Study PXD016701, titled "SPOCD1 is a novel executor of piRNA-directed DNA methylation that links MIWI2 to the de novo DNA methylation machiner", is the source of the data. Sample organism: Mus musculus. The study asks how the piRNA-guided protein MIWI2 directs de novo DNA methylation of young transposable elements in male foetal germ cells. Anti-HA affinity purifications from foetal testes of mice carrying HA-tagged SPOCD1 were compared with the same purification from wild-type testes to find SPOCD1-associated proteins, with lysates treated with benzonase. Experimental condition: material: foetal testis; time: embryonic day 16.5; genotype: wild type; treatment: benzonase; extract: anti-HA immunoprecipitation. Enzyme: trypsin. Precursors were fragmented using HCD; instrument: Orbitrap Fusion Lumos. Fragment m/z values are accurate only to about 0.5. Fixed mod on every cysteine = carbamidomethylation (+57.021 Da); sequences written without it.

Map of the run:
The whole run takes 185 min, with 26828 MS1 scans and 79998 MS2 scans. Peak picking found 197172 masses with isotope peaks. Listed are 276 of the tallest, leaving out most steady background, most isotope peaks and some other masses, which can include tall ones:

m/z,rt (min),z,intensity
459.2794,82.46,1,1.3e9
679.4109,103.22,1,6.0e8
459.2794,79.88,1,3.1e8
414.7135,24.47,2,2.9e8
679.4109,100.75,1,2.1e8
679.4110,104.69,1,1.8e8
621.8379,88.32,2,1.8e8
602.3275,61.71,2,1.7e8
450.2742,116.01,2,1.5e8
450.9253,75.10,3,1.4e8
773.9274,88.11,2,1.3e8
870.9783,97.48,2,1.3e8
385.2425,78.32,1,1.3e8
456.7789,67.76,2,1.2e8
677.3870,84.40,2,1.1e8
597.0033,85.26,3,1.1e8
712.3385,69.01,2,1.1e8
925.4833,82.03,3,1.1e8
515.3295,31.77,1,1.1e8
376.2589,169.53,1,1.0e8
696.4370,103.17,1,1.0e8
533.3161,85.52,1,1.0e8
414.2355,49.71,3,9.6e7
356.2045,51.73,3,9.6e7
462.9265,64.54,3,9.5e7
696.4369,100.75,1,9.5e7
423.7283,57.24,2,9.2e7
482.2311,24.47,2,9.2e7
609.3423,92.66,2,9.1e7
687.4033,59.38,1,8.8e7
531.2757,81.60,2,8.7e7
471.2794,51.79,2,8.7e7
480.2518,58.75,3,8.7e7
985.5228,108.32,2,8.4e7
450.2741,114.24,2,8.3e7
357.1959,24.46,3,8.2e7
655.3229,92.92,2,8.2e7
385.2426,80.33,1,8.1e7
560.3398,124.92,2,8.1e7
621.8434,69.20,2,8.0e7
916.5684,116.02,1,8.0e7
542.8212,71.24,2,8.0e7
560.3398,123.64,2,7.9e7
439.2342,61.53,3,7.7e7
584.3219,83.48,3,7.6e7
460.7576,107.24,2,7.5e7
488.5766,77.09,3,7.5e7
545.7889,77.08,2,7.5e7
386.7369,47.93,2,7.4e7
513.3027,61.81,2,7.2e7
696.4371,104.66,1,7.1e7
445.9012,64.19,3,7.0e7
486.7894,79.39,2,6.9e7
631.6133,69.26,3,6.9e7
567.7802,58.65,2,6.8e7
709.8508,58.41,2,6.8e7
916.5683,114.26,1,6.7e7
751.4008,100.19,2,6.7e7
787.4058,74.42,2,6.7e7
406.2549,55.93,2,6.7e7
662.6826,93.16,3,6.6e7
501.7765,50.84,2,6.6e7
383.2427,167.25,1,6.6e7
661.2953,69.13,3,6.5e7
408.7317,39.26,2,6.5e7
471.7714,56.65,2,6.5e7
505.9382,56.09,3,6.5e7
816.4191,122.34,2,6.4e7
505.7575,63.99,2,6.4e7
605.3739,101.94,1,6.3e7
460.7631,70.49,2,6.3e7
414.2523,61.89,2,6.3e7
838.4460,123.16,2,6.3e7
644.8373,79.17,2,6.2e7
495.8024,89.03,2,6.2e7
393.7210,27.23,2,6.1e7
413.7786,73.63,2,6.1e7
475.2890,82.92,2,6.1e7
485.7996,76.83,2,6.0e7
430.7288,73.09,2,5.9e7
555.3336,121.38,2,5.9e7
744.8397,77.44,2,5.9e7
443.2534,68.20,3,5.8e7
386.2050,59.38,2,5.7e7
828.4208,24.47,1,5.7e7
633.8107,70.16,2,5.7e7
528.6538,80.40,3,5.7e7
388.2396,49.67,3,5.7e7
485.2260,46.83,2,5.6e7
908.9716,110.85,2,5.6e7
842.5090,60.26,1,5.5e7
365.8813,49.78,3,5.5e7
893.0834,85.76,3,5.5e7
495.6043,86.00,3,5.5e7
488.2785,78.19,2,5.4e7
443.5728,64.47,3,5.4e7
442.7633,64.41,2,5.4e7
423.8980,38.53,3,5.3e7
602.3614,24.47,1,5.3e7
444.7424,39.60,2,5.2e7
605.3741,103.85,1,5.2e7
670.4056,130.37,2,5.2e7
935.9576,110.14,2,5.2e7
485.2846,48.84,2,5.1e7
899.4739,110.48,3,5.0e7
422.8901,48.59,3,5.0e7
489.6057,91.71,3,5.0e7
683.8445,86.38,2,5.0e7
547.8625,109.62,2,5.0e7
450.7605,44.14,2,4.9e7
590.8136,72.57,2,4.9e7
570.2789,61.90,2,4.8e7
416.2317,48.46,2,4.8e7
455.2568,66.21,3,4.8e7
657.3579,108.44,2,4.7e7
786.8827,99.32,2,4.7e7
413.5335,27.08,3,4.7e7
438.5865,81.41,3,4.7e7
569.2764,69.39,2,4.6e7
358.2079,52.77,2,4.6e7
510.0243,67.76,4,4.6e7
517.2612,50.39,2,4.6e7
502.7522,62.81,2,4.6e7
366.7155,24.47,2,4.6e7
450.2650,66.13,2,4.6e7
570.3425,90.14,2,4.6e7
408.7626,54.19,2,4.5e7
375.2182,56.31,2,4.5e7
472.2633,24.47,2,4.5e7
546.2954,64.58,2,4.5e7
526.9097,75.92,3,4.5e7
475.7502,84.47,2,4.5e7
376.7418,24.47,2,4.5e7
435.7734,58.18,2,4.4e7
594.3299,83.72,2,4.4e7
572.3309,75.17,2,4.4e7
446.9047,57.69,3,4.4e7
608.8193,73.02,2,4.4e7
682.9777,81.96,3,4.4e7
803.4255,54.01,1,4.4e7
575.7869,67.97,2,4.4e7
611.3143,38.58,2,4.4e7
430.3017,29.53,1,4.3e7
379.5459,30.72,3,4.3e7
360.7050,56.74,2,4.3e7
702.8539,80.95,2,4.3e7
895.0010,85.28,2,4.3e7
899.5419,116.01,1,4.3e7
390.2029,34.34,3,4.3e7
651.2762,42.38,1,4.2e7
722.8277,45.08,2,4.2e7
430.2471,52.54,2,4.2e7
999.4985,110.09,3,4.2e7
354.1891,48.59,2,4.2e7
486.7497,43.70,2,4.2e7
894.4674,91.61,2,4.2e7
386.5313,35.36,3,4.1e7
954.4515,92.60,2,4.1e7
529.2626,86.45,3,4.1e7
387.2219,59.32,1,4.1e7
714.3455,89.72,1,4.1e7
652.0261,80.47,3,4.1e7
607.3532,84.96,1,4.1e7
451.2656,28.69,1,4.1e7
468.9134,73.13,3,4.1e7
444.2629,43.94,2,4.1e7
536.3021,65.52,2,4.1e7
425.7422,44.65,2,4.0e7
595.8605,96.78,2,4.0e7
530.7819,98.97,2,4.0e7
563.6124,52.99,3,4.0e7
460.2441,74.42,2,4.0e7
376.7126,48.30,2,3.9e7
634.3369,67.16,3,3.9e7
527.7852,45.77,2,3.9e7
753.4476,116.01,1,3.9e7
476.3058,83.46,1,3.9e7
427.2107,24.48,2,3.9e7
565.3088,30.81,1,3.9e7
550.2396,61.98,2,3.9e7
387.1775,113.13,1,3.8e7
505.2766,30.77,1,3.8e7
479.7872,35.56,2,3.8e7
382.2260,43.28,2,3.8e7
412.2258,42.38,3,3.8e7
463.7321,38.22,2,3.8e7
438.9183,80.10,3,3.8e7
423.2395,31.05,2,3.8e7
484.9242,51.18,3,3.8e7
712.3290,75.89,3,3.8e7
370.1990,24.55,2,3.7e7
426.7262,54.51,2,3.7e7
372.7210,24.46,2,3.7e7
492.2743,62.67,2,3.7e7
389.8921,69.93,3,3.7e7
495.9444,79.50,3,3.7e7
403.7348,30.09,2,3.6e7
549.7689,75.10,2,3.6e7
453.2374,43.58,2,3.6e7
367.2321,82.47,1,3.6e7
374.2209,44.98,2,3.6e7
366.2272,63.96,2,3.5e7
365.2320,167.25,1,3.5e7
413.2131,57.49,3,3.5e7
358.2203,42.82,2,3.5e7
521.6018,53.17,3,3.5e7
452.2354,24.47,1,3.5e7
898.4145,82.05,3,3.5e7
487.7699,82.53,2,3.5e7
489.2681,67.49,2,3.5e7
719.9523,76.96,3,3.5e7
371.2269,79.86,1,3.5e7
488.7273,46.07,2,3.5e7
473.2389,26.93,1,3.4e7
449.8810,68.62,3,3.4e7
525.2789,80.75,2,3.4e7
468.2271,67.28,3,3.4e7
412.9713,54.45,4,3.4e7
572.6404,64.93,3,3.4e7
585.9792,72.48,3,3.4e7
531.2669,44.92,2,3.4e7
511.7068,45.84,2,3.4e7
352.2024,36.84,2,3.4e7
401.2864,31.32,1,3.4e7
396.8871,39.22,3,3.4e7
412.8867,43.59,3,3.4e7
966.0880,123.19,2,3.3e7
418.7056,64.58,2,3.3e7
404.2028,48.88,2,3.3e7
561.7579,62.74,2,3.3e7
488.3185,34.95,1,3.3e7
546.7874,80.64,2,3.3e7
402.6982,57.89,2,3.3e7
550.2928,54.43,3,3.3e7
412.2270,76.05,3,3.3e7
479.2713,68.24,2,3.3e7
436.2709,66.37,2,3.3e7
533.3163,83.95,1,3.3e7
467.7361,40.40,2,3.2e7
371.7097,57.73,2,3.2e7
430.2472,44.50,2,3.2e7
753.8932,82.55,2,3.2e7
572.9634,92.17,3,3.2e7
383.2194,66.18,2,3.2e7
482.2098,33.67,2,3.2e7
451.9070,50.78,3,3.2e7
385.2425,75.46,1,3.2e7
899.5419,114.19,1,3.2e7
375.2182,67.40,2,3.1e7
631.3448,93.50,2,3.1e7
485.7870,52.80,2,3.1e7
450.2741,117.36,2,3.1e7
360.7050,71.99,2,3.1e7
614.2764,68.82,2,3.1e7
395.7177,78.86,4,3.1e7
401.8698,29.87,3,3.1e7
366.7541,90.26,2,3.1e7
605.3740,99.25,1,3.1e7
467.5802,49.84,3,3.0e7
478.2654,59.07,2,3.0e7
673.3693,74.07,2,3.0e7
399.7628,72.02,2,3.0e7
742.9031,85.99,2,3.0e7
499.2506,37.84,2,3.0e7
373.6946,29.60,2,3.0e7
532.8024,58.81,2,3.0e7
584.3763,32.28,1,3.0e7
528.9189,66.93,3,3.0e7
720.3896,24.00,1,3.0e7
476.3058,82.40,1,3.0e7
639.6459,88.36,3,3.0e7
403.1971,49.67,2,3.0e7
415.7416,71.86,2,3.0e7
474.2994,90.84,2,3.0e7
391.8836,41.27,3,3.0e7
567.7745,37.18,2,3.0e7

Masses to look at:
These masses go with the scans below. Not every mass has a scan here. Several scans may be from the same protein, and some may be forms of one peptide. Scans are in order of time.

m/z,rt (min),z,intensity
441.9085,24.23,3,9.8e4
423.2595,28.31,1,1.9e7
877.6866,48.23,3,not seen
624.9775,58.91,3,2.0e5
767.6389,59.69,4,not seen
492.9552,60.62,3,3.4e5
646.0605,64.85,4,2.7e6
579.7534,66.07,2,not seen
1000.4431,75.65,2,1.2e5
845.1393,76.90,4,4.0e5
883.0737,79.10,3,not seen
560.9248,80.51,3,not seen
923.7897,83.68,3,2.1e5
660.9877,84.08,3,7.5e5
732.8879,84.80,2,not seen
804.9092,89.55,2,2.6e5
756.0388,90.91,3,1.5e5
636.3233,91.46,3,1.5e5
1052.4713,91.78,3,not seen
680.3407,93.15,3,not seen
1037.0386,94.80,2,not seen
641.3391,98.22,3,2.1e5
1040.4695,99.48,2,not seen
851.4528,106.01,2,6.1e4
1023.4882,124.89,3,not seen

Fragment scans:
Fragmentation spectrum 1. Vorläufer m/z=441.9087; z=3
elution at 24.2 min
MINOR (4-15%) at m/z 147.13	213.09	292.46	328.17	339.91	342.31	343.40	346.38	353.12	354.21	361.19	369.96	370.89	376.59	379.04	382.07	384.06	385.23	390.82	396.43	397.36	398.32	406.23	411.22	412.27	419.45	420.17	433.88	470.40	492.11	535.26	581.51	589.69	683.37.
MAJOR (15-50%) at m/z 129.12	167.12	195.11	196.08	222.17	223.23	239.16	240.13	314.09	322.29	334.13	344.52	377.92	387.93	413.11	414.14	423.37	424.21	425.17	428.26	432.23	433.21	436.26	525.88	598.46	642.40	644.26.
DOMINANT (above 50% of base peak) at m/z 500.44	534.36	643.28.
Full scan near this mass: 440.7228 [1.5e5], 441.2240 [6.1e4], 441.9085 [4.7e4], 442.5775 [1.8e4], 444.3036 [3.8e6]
Marked peaks: 147.13 [y1 +K], 436.26 [y4 +AAM[Oxidation]], 292.46 [y5++ +F], 534.36 [y9++], 598.46 [y10++ +Q], 239.16 [b2-H2O], 342.31 [a3], 129.12 [y1-H2O or b2++]
Top hit: KQLQKDFAAM[Oxidation]K, 0.98

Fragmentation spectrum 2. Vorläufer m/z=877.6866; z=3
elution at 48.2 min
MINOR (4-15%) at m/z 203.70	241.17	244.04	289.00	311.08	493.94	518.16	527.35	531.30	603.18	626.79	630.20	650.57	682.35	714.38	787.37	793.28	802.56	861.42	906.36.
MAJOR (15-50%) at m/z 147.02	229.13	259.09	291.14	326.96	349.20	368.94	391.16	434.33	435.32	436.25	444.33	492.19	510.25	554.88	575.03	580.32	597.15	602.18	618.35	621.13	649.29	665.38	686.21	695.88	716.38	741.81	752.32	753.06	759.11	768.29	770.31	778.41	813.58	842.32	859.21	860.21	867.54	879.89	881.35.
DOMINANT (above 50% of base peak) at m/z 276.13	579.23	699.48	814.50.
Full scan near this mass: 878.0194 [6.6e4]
Marked peaks: 276.13 [y2 +TR], 391.16 [y3 +D], 492.19 [y4 +T], 621.13 [y5 +E], 752.32 [y6 +M], 881.35 [y7 +E], 630.20 [b5], 906.36 [b7 +EM[Oxidation]], 618.35 [b10++ +NSQ], 682.35 [b11++ +Q], 259.09 [y2-NH3]
Top hit: ESRQEEM[Oxidation]NSQQEEEEMETDTR, 0.99

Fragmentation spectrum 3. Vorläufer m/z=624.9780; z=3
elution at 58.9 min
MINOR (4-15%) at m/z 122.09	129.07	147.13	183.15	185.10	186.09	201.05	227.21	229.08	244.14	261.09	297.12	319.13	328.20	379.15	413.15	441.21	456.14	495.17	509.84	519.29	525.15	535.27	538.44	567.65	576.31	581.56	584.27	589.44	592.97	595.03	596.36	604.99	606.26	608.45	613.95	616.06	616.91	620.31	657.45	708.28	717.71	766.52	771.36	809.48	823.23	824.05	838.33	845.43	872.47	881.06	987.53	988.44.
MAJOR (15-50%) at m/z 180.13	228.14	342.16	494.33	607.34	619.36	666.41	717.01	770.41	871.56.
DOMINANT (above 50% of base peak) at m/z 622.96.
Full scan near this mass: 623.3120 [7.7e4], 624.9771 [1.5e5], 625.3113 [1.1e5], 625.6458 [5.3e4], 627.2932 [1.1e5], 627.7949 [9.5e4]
Marked peaks: 319.13 [y3 +GSR], 456.14 [y4 +H], 584.27 [y5 +Q], 770.41 [y7 +SV], 509.84 [y9++ +FT], 622.96 [y11++ +PE], 717.01 [y13++ +TS], 766.52 [y14++ +V], 228.14 [b2 +IN], 342.16 [b3 +N], 441.21 [b4 +V], 244.14 [y2-H2O], 613.95 [y11-H2O++], 657.45 [y12-H2O++], 666.41 [y12++ or y6-NH3], 871.56 [y8 or y16-H2O++], 619.36 [precursor-H2O+++], 771.36 [y7 isotope]
Top hit: INNVTSPEFTSVQHGSR, 0.99

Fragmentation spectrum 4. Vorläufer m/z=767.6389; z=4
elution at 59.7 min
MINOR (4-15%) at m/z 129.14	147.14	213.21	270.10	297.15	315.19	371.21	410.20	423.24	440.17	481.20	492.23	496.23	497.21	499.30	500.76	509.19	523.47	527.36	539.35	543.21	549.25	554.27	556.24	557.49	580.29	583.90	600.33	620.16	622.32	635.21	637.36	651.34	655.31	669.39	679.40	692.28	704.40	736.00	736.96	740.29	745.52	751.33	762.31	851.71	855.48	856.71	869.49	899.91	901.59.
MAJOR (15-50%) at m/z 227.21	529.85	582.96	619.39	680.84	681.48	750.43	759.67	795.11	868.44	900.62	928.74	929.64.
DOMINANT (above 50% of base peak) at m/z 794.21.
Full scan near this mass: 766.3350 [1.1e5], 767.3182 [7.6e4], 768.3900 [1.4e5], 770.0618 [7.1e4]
Marked peaks: 147.14 [y1 +K], 315.19 [y3 +PA], 868.44 [y8], 582.96 [y11++ +PAQ], 680.84 [y13++ +PV], 745.52 [y14++ +E], 794.21 [y15++ +P], 529.85 [y15+++], 851.71 [y16++ +D], 899.91 [y17++ +P], 928.74 [y18++ +G], 500.76 [b10++], 557.49 [b11++ +L], 297.15 [y3-H2O], 496.23 [b5-H2O], 554.27 [b6-NH3], 600.33 [a7 or y17+++], 869.49 [y8 isotope]
Top hit: AGKEQGGNEELVGPDPEPVPAQPQKAEPAK, 0.90

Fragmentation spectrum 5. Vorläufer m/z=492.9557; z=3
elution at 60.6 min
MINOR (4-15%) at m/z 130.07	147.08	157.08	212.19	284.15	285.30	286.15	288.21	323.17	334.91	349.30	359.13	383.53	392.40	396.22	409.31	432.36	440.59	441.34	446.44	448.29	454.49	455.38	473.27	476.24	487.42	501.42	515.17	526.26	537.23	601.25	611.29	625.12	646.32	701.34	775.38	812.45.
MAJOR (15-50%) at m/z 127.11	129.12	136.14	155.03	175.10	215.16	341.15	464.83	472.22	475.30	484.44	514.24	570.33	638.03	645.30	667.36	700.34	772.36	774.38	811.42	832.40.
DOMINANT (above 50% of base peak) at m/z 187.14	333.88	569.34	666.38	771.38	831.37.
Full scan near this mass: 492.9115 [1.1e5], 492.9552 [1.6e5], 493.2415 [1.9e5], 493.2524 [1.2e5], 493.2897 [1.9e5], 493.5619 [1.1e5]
Marked peaks: 175.10 [y1 +R], 359.13 [y3 +LA], 472.22 [y4 +L], 569.34 [y5 +P], 285.30 [y5++], 666.38 [y6 +P], 333.88 [y6++], 601.25 [b5], 811.42 [b7 +PL], 157.08 [y1-H2O], 570.33 [y5 isotope], 667.36 [y6 isotope], 812.45 [b7 isotope]
Top hit: NDKDKPLPPLLAR, 0.95

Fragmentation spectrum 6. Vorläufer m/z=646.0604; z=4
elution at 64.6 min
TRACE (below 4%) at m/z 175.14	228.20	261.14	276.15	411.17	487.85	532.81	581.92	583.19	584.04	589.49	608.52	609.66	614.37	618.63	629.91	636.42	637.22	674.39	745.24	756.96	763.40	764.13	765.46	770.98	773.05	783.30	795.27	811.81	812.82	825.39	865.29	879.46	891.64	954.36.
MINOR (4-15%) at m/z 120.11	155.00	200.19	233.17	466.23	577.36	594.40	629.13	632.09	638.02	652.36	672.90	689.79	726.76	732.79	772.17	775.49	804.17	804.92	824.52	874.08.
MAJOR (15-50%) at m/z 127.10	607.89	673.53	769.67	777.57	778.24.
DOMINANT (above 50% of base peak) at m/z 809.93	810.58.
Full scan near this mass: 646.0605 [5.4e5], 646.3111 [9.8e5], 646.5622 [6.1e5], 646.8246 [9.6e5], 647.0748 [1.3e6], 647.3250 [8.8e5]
Marked peaks: no assignments
Top hit: no confident match

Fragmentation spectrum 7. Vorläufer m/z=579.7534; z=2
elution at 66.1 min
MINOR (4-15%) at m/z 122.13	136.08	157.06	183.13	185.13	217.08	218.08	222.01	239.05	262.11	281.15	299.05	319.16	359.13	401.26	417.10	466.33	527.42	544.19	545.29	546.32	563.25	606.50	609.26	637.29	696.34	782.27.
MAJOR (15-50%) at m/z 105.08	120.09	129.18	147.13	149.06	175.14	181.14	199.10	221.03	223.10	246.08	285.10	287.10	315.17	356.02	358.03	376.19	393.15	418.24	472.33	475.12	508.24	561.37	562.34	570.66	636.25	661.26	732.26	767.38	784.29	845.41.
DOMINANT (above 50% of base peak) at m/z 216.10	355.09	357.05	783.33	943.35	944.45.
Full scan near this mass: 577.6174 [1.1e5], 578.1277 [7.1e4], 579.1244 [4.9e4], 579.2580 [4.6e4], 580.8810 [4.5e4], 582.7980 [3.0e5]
Marked peaks: 175.14 [y1 +R], 393.15 [y3 +AF], 508.24 [y4 +D], 636.25 [y5 +Q], 783.33 [y6 +F], 943.35 [y7 +C], 472.33 [y7++], 216.10 [b2 +SQ], 157.06 [y1-H2O], 199.10 [b2-NH3], 376.19 [y3-NH3 or b3], 570.66 [precursor-H2O++], 120.09 [imm F], 637.29 [y5 isotope], 784.29 [y6 isotope], 944.45 [y7 isotope]
Top hit: SQCFQDAFR, 0.99

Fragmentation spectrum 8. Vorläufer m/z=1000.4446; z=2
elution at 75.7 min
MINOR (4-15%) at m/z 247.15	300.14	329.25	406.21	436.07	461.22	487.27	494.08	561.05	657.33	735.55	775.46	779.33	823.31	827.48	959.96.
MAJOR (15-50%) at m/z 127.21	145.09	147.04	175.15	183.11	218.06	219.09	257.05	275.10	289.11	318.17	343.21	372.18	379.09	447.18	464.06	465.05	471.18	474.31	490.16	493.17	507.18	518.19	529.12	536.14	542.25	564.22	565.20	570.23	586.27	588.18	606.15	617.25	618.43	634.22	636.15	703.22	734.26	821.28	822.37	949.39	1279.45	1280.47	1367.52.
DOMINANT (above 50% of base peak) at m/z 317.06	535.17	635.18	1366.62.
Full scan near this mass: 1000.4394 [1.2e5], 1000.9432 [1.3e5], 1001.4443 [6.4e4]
Marked peaks: 175.15 [y1 +R], 406.21 [y3 +CA], 493.17 [y4 +S], 564.22 [y5 +A], 635.18 [y6 +A], 734.26 [y7 +V], 821.28 [y8 +S], 949.39 [y9 +Q], 1279.45 [y12 +GLC], 1366.62 [y13 +S], 218.06 [b2 +CG], 317.06 [b3 +V], 464.06 [b4 +M[Oxidation]], 535.17 [b5 +A], 634.22 [b6 +V], 617.25 [y6-H2O], 703.22 [b7-H2O], 289.11 [a3], 436.07 [a4], 507.18 [a5], 606.15 [a6], 494.08 [y4 isotope], 536.14 [b5 isotope], 565.20 [y5 isotope], 636.15 [y6 isotope], 822.37 [y8 isotope], 1367.52 [y13 isotope]
Top hit: CGVM[Oxidation]AVSGLCQSVAASCAR, 0.99

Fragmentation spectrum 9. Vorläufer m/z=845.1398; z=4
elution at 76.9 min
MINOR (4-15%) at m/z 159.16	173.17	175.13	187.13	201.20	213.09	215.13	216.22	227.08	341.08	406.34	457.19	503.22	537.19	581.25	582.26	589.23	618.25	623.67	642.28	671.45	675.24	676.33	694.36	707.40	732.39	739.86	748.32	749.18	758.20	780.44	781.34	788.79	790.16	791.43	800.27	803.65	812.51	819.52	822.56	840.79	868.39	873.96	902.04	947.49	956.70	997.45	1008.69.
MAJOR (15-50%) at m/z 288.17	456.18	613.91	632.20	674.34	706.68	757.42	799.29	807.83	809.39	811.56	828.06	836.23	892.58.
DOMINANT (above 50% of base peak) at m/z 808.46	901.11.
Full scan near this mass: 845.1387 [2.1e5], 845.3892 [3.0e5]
Marked peaks: 175.13 [y1 +R], 288.17 [y2 +L], 674.34 [y6], 406.34 [y7++ +H], 868.39 [y8 +G], 997.45 [y9 +E], 613.91 [y11++ +ND], 671.45 [y12++ +D], 757.42 [y14++ +TA], 807.83 [y15++ +T], 901.11 [y16++ +W], 1008.69 [y18++ +SQ], 201.20 [b2 +SL], 581.25 [b6], 694.36 [b7 +L], 808.46 [b8 +N], 791.43 [b8-NH3], 173.17 [a2], 780.44 [a8 or b15-H2O++], 840.79 [precursor-H2O++++], 159.16 [imm W], 675.24 [y6 isotope], 809.39 [b8 isotope]
Top hit: SLAAHTLNPDQDVSQWTTADNDEGHGSNQLR, 0.99

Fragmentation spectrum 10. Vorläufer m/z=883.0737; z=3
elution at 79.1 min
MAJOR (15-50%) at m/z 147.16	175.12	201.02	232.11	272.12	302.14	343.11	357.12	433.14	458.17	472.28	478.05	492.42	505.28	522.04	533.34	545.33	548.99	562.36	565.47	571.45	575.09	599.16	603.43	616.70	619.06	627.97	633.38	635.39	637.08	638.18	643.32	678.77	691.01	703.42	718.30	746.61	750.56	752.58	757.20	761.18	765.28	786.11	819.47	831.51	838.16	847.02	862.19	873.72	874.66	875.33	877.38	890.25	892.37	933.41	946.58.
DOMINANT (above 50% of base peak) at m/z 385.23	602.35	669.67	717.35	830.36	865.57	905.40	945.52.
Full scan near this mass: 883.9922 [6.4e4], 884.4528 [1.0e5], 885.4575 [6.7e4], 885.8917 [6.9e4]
Marked peaks: 175.12 [y1 +R], 545.33 [y5], 602.35 [y6 +G], 717.35 [y7 +D], 830.36 [y8 +L], 945.52 [y9 +D], 638.18 [y12++ +EAE], 635.39 [b5], 492.42 [b8++ +NM[Oxidation]S], 571.45 [b10++ +AS], 877.38 [precursor-H2O+++], 603.43 [y6 isotope], 718.30 [y7 isotope], 831.51 [y8 isotope], 946.58 [y9 isotope]
Top hit: LQQHQNM[Oxidation]SASMTEAEDLDGGSLLR, 0.70; else LQQHQNMSASM[Oxidation]TEAEDLDGGSLLR, 0.25
The fragments leave the site open.

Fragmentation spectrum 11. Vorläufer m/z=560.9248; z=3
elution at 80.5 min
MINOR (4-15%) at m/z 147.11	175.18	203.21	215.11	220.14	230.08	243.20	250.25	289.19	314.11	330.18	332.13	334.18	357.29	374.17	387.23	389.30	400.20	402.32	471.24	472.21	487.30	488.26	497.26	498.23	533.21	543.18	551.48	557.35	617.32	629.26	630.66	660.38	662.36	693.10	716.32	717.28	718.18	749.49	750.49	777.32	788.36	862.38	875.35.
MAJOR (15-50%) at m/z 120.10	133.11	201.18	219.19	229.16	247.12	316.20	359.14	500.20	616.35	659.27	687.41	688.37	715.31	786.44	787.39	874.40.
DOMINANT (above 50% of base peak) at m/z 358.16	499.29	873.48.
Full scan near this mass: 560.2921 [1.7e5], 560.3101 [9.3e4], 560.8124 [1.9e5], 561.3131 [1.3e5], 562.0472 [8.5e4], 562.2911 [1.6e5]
Marked peaks: 175.18 [y1 +R], 289.19 [y3 +GG], 402.32 [y4 +L], 499.29 [y5 +P], 250.25 [y5++], 659.27 [y6 +C], 330.18 [y6++], 400.20 [b3 +VHY], 715.31 [b6 +LSD], 358.16 [b6++], 862.38 [b7 +F], 215.11 [y2-NH3], 219.19 [b2-H2O], 120.10 [imm F], 500.20 [y5 isotope], 660.38 [y6 isotope], 716.32 [b6 isotope]
Top hit: VHYLSDFCCPLGGR, 0.99

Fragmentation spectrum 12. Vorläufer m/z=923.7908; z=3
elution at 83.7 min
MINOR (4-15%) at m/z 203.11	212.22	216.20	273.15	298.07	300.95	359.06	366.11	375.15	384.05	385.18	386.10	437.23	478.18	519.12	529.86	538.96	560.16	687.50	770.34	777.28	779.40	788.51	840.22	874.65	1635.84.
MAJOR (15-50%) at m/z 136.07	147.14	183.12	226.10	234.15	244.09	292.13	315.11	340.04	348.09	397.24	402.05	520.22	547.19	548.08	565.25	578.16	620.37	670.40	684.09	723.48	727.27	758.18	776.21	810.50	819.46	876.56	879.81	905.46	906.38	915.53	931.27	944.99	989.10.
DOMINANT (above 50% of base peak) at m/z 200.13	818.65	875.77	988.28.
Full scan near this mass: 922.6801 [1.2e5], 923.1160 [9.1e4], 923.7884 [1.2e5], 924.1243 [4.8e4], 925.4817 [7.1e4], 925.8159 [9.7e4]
Marked peaks: 147.14 [y1 +K], 234.15 [y2 +S], 397.24 [y3 +Y], 560.16 [y4 +Y], 620.37 [y10++], 770.34 [y13++ +SIV], 1635.84 [y14 +P], 818.65 [y14++], 875.77 [y15++ +N], 988.28 [y17++ +PQ], 200.13 [b2 +AQ], 315.11 [b3 +D], 565.25 [b5 +SY], 216.20 [y2-H2O], 183.12 [b2-NH3], 547.19 [b5-H2O], 402.05 [b4 or y6++], 136.07 [imm Y]
Top hit: AQDSYQTPQNPSIVPRPSELYYSK selected as M+1, 0.98

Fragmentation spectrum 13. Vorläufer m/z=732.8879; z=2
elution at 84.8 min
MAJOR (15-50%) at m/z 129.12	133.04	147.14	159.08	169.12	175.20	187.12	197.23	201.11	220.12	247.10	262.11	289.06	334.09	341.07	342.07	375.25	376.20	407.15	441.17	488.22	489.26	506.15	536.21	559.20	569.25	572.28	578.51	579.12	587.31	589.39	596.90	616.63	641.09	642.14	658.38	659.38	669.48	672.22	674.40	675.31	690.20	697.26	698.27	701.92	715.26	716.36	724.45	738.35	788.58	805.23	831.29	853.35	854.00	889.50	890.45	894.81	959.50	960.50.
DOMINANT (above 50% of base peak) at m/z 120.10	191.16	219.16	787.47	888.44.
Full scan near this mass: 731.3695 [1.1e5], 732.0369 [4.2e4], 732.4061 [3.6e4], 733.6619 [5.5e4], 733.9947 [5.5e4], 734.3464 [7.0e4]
Marked peaks: 175.20 [y1 +R], 262.11 [y2 +S], 375.25 [y3 +I], 587.31 [y5 +VL], 658.38 [y6 +A], 787.47 [y7 +E], 888.44 [y8 +T], 959.50 [y9 +A], 219.16 [b2 +AF], 506.15 [b5 +EGT], 201.11 [b2-H2O], 559.20 [b6-H2O], 191.16 [a2], 488.22 [y4 or b5-H2O], 120.10 [imm F], 659.38 [y6 isotope], 788.58 [y7 isotope], 889.50 [y8 isotope], 960.50 [y9 isotope]
Top hit: AFEGTATEAVLISR, 0.99

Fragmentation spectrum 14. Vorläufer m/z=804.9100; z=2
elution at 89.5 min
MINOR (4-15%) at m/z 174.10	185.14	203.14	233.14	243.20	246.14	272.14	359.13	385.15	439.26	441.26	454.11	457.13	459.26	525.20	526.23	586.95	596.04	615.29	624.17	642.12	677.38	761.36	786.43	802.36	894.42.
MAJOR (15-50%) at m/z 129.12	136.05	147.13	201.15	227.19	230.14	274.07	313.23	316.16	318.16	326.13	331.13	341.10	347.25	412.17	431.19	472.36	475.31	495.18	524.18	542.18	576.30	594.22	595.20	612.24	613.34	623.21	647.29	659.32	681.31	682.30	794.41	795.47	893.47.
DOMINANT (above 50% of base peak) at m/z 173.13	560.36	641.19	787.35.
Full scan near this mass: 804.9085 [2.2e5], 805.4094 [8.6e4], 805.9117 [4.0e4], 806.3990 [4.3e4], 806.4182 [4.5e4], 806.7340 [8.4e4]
Marked peaks: 147.13 [y1 +K], 318.16 [y3 +GN], 431.19 [y4 +L], 594.22 [y5 +Y], 681.31 [y6 +S], 794.41 [y7 +I], 893.47 [y8 +V], 560.36 [y10++ +PE], 647.29 [y12++ +SS], 761.36 [y14++ +ID], 201.15 [b2 +SI], 316.16 [b3 +D], 129.12 [y1-H2O], 576.30 [y5-H2O], 385.15 [b4-H2O], 173.13 [a2], 136.05 [imm Y], 682.30 [y6 isotope], 894.42 [y8 isotope]
Top hit: SIDSSPEVISYLGNK, 0.99

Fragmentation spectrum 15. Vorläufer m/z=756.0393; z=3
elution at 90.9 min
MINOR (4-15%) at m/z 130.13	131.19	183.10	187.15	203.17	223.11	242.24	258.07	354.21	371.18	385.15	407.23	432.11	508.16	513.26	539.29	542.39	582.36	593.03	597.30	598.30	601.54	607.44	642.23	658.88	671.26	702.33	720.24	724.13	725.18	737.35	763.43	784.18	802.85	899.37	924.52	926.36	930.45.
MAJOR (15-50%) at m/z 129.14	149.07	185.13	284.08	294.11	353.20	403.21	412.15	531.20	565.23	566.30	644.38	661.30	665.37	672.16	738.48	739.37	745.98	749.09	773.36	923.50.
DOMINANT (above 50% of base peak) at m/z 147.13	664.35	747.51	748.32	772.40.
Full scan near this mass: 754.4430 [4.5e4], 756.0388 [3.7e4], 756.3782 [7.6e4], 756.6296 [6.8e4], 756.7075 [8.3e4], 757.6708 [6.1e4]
Marked peaks: 147.13 [y1 +K], 294.11 [y2 +F], 407.23 [y3 +L], 508.16 [y4 +T], 565.23 [y5 +G], 664.35 [y6 +V], 763.43 [y7 +V], 923.50 [y8 +C], 542.39 [y9++ +C], 671.26 [y11++ +EQ], 747.51 [y13++ +PG], 242.24 [b2 +KL], 531.20 [b4 +CE], 644.38 [b5 +L], 772.40 [b6 +Q], 926.36 [b8 +PG], 930.45 [b16++], 385.15 [b3-NH3], 513.26 [b4-H2O], 566.30 [y5 isotope], 665.37 [y6 isotope], 773.36 [b6 isotope], 924.52 [y8 isotope]
Top hit: KLCELQPGEQCCVVGTLFK, 0.99

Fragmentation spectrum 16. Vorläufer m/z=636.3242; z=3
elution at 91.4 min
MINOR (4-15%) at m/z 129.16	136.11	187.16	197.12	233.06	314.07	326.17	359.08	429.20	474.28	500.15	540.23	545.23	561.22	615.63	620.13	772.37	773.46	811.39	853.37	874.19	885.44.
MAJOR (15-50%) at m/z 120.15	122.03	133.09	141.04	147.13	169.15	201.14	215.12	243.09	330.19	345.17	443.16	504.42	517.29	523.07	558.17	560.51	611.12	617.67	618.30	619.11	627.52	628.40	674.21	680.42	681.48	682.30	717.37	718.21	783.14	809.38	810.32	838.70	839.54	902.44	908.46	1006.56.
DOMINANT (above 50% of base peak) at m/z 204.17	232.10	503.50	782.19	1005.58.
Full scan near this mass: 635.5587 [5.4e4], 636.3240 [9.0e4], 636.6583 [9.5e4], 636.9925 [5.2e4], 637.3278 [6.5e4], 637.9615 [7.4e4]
Marked peaks: 147.13 [y1 +K], 680.42 [y5], 809.38 [y6 +E], 908.46 [y7 +V], 1005.58 [y8 +P], 503.50 [y8++], 617.67 [y10++ +LD], 717.37 [y12++ +AE], 782.19 [y13++ +E], 838.70 [y14++ +I], 874.19 [y15++ +A], 232.10 [b2 +CA], 345.17 [b3 +I], 474.28 [b4 +E], 545.23 [b5 +A], 674.21 [b6 +E], 902.44 [b8 +LD], 500.15 [b9++ +P], 133.09 [a1], 204.17 [a2], 517.29 [y4 or a5], 136.11 [imm Y], 810.32 [y6 isotope], 1006.56 [y8 isotope]
Top hit: CAIEAELDPVEYTLRK, 0.99

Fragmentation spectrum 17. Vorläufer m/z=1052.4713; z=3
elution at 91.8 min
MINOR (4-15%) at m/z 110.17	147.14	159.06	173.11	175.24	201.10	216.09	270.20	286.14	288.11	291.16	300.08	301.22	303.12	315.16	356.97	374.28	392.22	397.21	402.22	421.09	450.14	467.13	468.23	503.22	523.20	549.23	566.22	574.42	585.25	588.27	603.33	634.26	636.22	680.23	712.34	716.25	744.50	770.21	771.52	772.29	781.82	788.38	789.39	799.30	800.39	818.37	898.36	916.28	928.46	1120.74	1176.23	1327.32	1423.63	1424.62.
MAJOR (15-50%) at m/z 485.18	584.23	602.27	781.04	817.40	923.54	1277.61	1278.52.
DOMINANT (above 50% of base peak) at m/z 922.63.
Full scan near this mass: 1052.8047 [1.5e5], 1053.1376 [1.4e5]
Marked peaks: 175.24 [y1 +R], 523.20 [y4 +STC], 636.22 [y5 +L], 1423.63 [y12], 712.34 [y12++], 781.04 [y13++ +H], 922.63 [y15++ +PW], 1120.74 [y19++], 1277.61 [y21++ +WQ], 1327.32 [y22++ +V], 201.10 [b2 +SL], 288.11 [b3 +S], 503.22 [b5 +SQ], 602.27 [b6 +V], 788.38 [b7 +W], 916.28 [b8 +Q], 270.20 [b3-H2O], 485.18 [b5-H2O], 584.23 [b6-H2O], 898.36 [b8-H2O], 789.39 [b14-H2O++], 173.11 [a2], 110.17 [imm H], 159.06 [imm W], 603.33 [b6 isotope], 1424.62 [y12 isotope]
Top hit: SLSSQVWQPSPDPWHPGEQSCELSTCR, 0.90

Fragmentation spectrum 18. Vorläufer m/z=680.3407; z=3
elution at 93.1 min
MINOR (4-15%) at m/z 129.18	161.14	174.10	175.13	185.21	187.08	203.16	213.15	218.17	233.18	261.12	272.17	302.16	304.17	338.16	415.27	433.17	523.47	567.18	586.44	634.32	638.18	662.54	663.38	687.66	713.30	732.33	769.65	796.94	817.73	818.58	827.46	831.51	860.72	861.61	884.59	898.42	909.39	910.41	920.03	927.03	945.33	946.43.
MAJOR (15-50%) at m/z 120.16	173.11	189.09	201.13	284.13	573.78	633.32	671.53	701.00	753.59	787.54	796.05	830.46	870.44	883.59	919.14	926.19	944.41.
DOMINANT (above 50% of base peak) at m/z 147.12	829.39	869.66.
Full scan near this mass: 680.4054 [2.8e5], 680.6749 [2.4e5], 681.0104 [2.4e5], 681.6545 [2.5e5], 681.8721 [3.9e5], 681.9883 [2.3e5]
Marked peaks: 304.17 [y2 +ER], 433.17 [y3 +E], 633.32 [y5 +SI], 732.33 [y6 +V], 829.39 [y7 +P], 944.41 [y8 +D], 586.44 [y10++ +VK], 701.00 [y12++ +ND], 796.05 [y13++ +W[Trp->Kynurenin]], 869.66 [y14++ +F], 926.19 [y15++ +I], 189.09 [b2 +TS], 302.16 [b3 +I], 284.13 [b3-H2O], 161.14 [a2], 120.16 [imm F], 634.32 [y5 isotope], 830.46 [y7 isotope], 945.33 [y8 isotope]
Top hit: TSIFW[Trp->Kynurenin]NDVKDPVSIEER, 0.90

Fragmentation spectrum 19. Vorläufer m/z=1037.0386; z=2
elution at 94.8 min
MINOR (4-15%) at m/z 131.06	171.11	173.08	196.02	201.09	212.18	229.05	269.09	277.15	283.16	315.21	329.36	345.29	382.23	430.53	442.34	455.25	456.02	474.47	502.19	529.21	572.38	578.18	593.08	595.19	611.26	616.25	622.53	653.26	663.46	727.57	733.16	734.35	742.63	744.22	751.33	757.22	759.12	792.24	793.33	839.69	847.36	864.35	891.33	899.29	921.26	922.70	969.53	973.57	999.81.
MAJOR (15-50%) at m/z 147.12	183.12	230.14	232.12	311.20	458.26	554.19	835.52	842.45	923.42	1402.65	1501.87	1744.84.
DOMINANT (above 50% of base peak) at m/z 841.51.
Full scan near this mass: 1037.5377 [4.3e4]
Marked peaks: 232.12 [y2 +GR], 345.29 [y3 +L], 458.26 [y4 +L], 529.21 [y5 +A], 616.25 [y6 +S], 744.22 [y7 +Q], 841.51 [y8 +P], 969.53 [y9 +Q], 1402.65 [y13], 1501.87 [y14 +V], 751.33 [y14++], 1744.84 [y17 +N[Deamidated]GA], 922.70 [y18++ +V], 230.14 [b3 +AGT], 329.36 [b4 +V], 572.38 [b7 +N[Deamidated]GA], 212.18 [b3-H2O], 311.20 [b4-H2O], 554.19 [b7-H2O], 653.26 [b8-H2O], 842.45 [y8 isotope]
Top hit: AGTVN[Deamidated]GAVGTQFQPQSALLGR, 0.95

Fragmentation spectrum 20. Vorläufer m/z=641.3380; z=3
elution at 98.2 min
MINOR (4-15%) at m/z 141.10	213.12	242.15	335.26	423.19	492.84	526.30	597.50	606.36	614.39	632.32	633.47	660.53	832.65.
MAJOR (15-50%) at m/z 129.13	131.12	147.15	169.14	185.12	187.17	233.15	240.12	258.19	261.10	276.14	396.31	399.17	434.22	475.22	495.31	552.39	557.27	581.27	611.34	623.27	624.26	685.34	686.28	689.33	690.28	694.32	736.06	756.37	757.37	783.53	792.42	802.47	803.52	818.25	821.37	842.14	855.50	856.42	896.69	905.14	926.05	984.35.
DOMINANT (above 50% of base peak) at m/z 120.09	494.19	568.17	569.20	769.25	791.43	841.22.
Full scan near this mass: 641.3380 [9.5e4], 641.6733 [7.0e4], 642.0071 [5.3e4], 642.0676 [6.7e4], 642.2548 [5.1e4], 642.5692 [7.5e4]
Marked peaks: 147.15 [y1 +K], 335.26 [y3 +TS], 434.22 [y4 +V], 581.27 [y5 +F], 694.32 [y6 +L], 791.43 [y7 +P], 396.31 [y7++], 783.53 [y13++], 841.22 [y14++ +D], 905.14 [y15++ +Q], 242.15 [b2 +LQ], 984.35 [b8], 492.84 [b8++], 129.13 [y1-H2O], 736.06 [b12-H2O++], 120.09 [imm F]
Top hit: LQDLRDENFPLFVTSK, 0.99

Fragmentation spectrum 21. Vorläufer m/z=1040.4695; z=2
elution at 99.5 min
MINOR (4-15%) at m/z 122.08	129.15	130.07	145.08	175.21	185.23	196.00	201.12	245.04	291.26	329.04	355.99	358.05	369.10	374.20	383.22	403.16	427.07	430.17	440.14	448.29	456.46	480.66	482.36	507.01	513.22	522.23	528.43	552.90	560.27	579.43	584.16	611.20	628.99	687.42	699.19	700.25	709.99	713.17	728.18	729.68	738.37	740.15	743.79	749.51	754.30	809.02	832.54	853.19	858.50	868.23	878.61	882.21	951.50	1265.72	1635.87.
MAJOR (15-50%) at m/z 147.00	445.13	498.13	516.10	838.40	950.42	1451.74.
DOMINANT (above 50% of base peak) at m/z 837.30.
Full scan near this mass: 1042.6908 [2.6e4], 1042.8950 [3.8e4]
Marked peaks: 175.21 [y1 +R], 448.29 [y4 +SSV], 740.15 [y6 +YE], 837.30 [y7 +P], 950.42 [y8 +I], 1265.72 [y11 +AED], 1451.74 [y13 +AD], 1635.87 [y15 +AL], 245.04 [b2 +DE], 374.20 [b3 +E], 445.13 [b4 +A], 516.10 [b5 +A], 628.99 [b6 +L], 700.25 [b7 +A], 430.17 [y4-H2O], 560.27 [y5-NH3], 355.99 [b3-H2O], 427.07 [b4-H2O], 498.13 [b5-H2O], 611.20 [b6-H2O], 868.23 [b9-H2O], 858.50 [a9], 838.40 [y7 isotope], 951.50 [y8 isotope]
Top hit: DEEAALADAEDIPYESSVR, 0.99

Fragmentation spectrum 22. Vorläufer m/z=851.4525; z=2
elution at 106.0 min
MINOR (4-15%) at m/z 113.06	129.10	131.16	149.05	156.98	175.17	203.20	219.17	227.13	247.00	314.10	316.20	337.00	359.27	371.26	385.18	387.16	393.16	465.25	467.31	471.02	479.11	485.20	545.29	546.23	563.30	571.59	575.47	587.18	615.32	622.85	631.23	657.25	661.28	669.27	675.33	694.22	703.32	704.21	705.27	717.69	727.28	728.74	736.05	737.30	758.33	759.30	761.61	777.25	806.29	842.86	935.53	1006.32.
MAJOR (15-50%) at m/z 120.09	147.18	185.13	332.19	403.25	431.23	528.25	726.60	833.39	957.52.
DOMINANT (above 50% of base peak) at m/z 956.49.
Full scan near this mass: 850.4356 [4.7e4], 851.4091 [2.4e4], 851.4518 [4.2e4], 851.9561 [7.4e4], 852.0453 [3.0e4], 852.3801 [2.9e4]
Marked peaks: 175.17 [y1 +R], 387.16 [y3 +VL], 758.33 [y6 +QQD], 956.49 [y8 +PT], 528.25 [y9++ +V], 759.30 [y13++], 185.13 [b2 +IA], 316.20 [b3 +M], 485.20 [y4-NH3], 385.18 [a4], 120.09 [imm F], 957.52 [y8 isotope]
Top hit: IAMPSFVPTQQDVLR, 0.99

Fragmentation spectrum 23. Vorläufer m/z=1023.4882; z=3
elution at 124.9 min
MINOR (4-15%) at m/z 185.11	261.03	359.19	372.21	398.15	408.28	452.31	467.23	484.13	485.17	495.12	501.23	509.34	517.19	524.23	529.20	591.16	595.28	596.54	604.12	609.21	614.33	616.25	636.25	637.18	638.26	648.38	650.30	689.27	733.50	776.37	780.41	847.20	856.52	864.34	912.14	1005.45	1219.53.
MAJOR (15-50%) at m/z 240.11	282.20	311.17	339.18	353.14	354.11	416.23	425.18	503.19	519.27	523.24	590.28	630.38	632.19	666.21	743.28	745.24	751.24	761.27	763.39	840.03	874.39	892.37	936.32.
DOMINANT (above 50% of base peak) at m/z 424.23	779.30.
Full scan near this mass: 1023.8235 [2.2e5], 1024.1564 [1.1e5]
Marked peaks: 359.19 [y3 +PSR], 416.23 [y4 +G], 503.19 [y5 +S], 590.28 [y6 +S], 689.27 [y7 +V], 776.37 [y8 +S], 936.32 [y9 +C], 1219.53 [y11 +PW], 840.03 [y16++], 912.14 [y18++ +SG], 185.11 [b2 +[Acetyl]-AA], 282.20 [b3 +P], 353.14 [b4 +A], 424.23 [b5 +A], 523.24 [b6 +V], 636.25 [b7 +L], 398.15 [y4-H2O], 425.18 [b5 isotope], 524.23 [b6 isotope], 591.16 [y6 isotope]
Top hit: [Acetyl]-AAPAAVLGPSALGQSGPGSM[Oxidation]APWCSVSSGPSR, 0.98

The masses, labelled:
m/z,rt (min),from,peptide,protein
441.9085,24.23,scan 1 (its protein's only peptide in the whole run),KQLQKDFAAM[Oxidation]K,Rpl3l (rests on one peptide)
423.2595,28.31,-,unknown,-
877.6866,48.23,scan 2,ESRQEEM[Oxidation]NSQQEEEEMETDTR,Sf3b2
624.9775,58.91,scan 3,INNVTSPEFTSVQHGSR,Smg1
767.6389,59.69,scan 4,AGKEQGGNEELVGPDPEPVPAQPQKAEPAK,Znf512
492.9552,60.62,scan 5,NDKDKPLPPLLAR,Chd4
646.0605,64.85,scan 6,unknown,-
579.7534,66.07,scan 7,SQCFQDAFR,Trank1
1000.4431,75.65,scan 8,CGVM[Oxidation]AVSGLCQSVAASCAR,Mfap2
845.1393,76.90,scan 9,SLAAHTLNPDQDVSQWTTADNDEGHGSNQLR,Smg1
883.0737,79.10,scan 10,LQQHQNM[Oxidation]SASMTEAEDLDGGSLLR (site uncertain),Exoc1
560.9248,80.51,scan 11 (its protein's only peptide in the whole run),VHYLSDFCCPLGGR,Faap100 (rests on one peptide)
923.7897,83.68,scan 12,AQDSYQTPQNPSIVPRPSELYYSK selected as M+1,Smg1
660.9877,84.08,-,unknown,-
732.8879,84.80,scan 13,AFEGTATEAVLISR,Trank1
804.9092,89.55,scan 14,SIDSSPEVISYLGNK,Smg1
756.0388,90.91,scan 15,KLCELQPGEQCCVVGTLFK,Pold2
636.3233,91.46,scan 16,CAIEAELDPVEYTLRK,Pop7
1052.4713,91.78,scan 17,SLSSQVWQPSPDPWHPGEQSCELSTCR,Cep85
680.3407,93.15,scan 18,TSIFW[Trp->Kynurenin]NDVKDPVSIEER,Eif3b
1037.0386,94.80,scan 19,AGTVN[Deamidated]GAVGTQFQPQSALLGR,Mta3
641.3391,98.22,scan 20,LQDLRDENFPLFVTSK,Trank1
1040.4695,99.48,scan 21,DEEAALADAEDIPYESSVR,Smg1
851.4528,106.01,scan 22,IAMPSFVPTQQDVLR,Gna14
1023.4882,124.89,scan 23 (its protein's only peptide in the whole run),[Acetyl]-AAPAAVLGPSALGQSGPGSM[Oxidation]APWCSVSSGPSR,Thoc3 (rests on one peptide)

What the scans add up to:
- Scans 3, 9, 12, 14 and 21: 5 peptides of Serine/threonine-protein kinase SMG1 (Smg1, Q8BKX6). These scans cover residues 108-124, 947-977, 1173-1187, 2231-2254 and 3432-3450 of its 3658 residues.
- Scans 7, 13 and 20: 3 peptides of TPR and ankyrin repeat-containing protein 1 (Trank1, Q8BV79). These scans cover residues 1262-1277, 1879-1887 and 2818-2831 of its 2999 residues.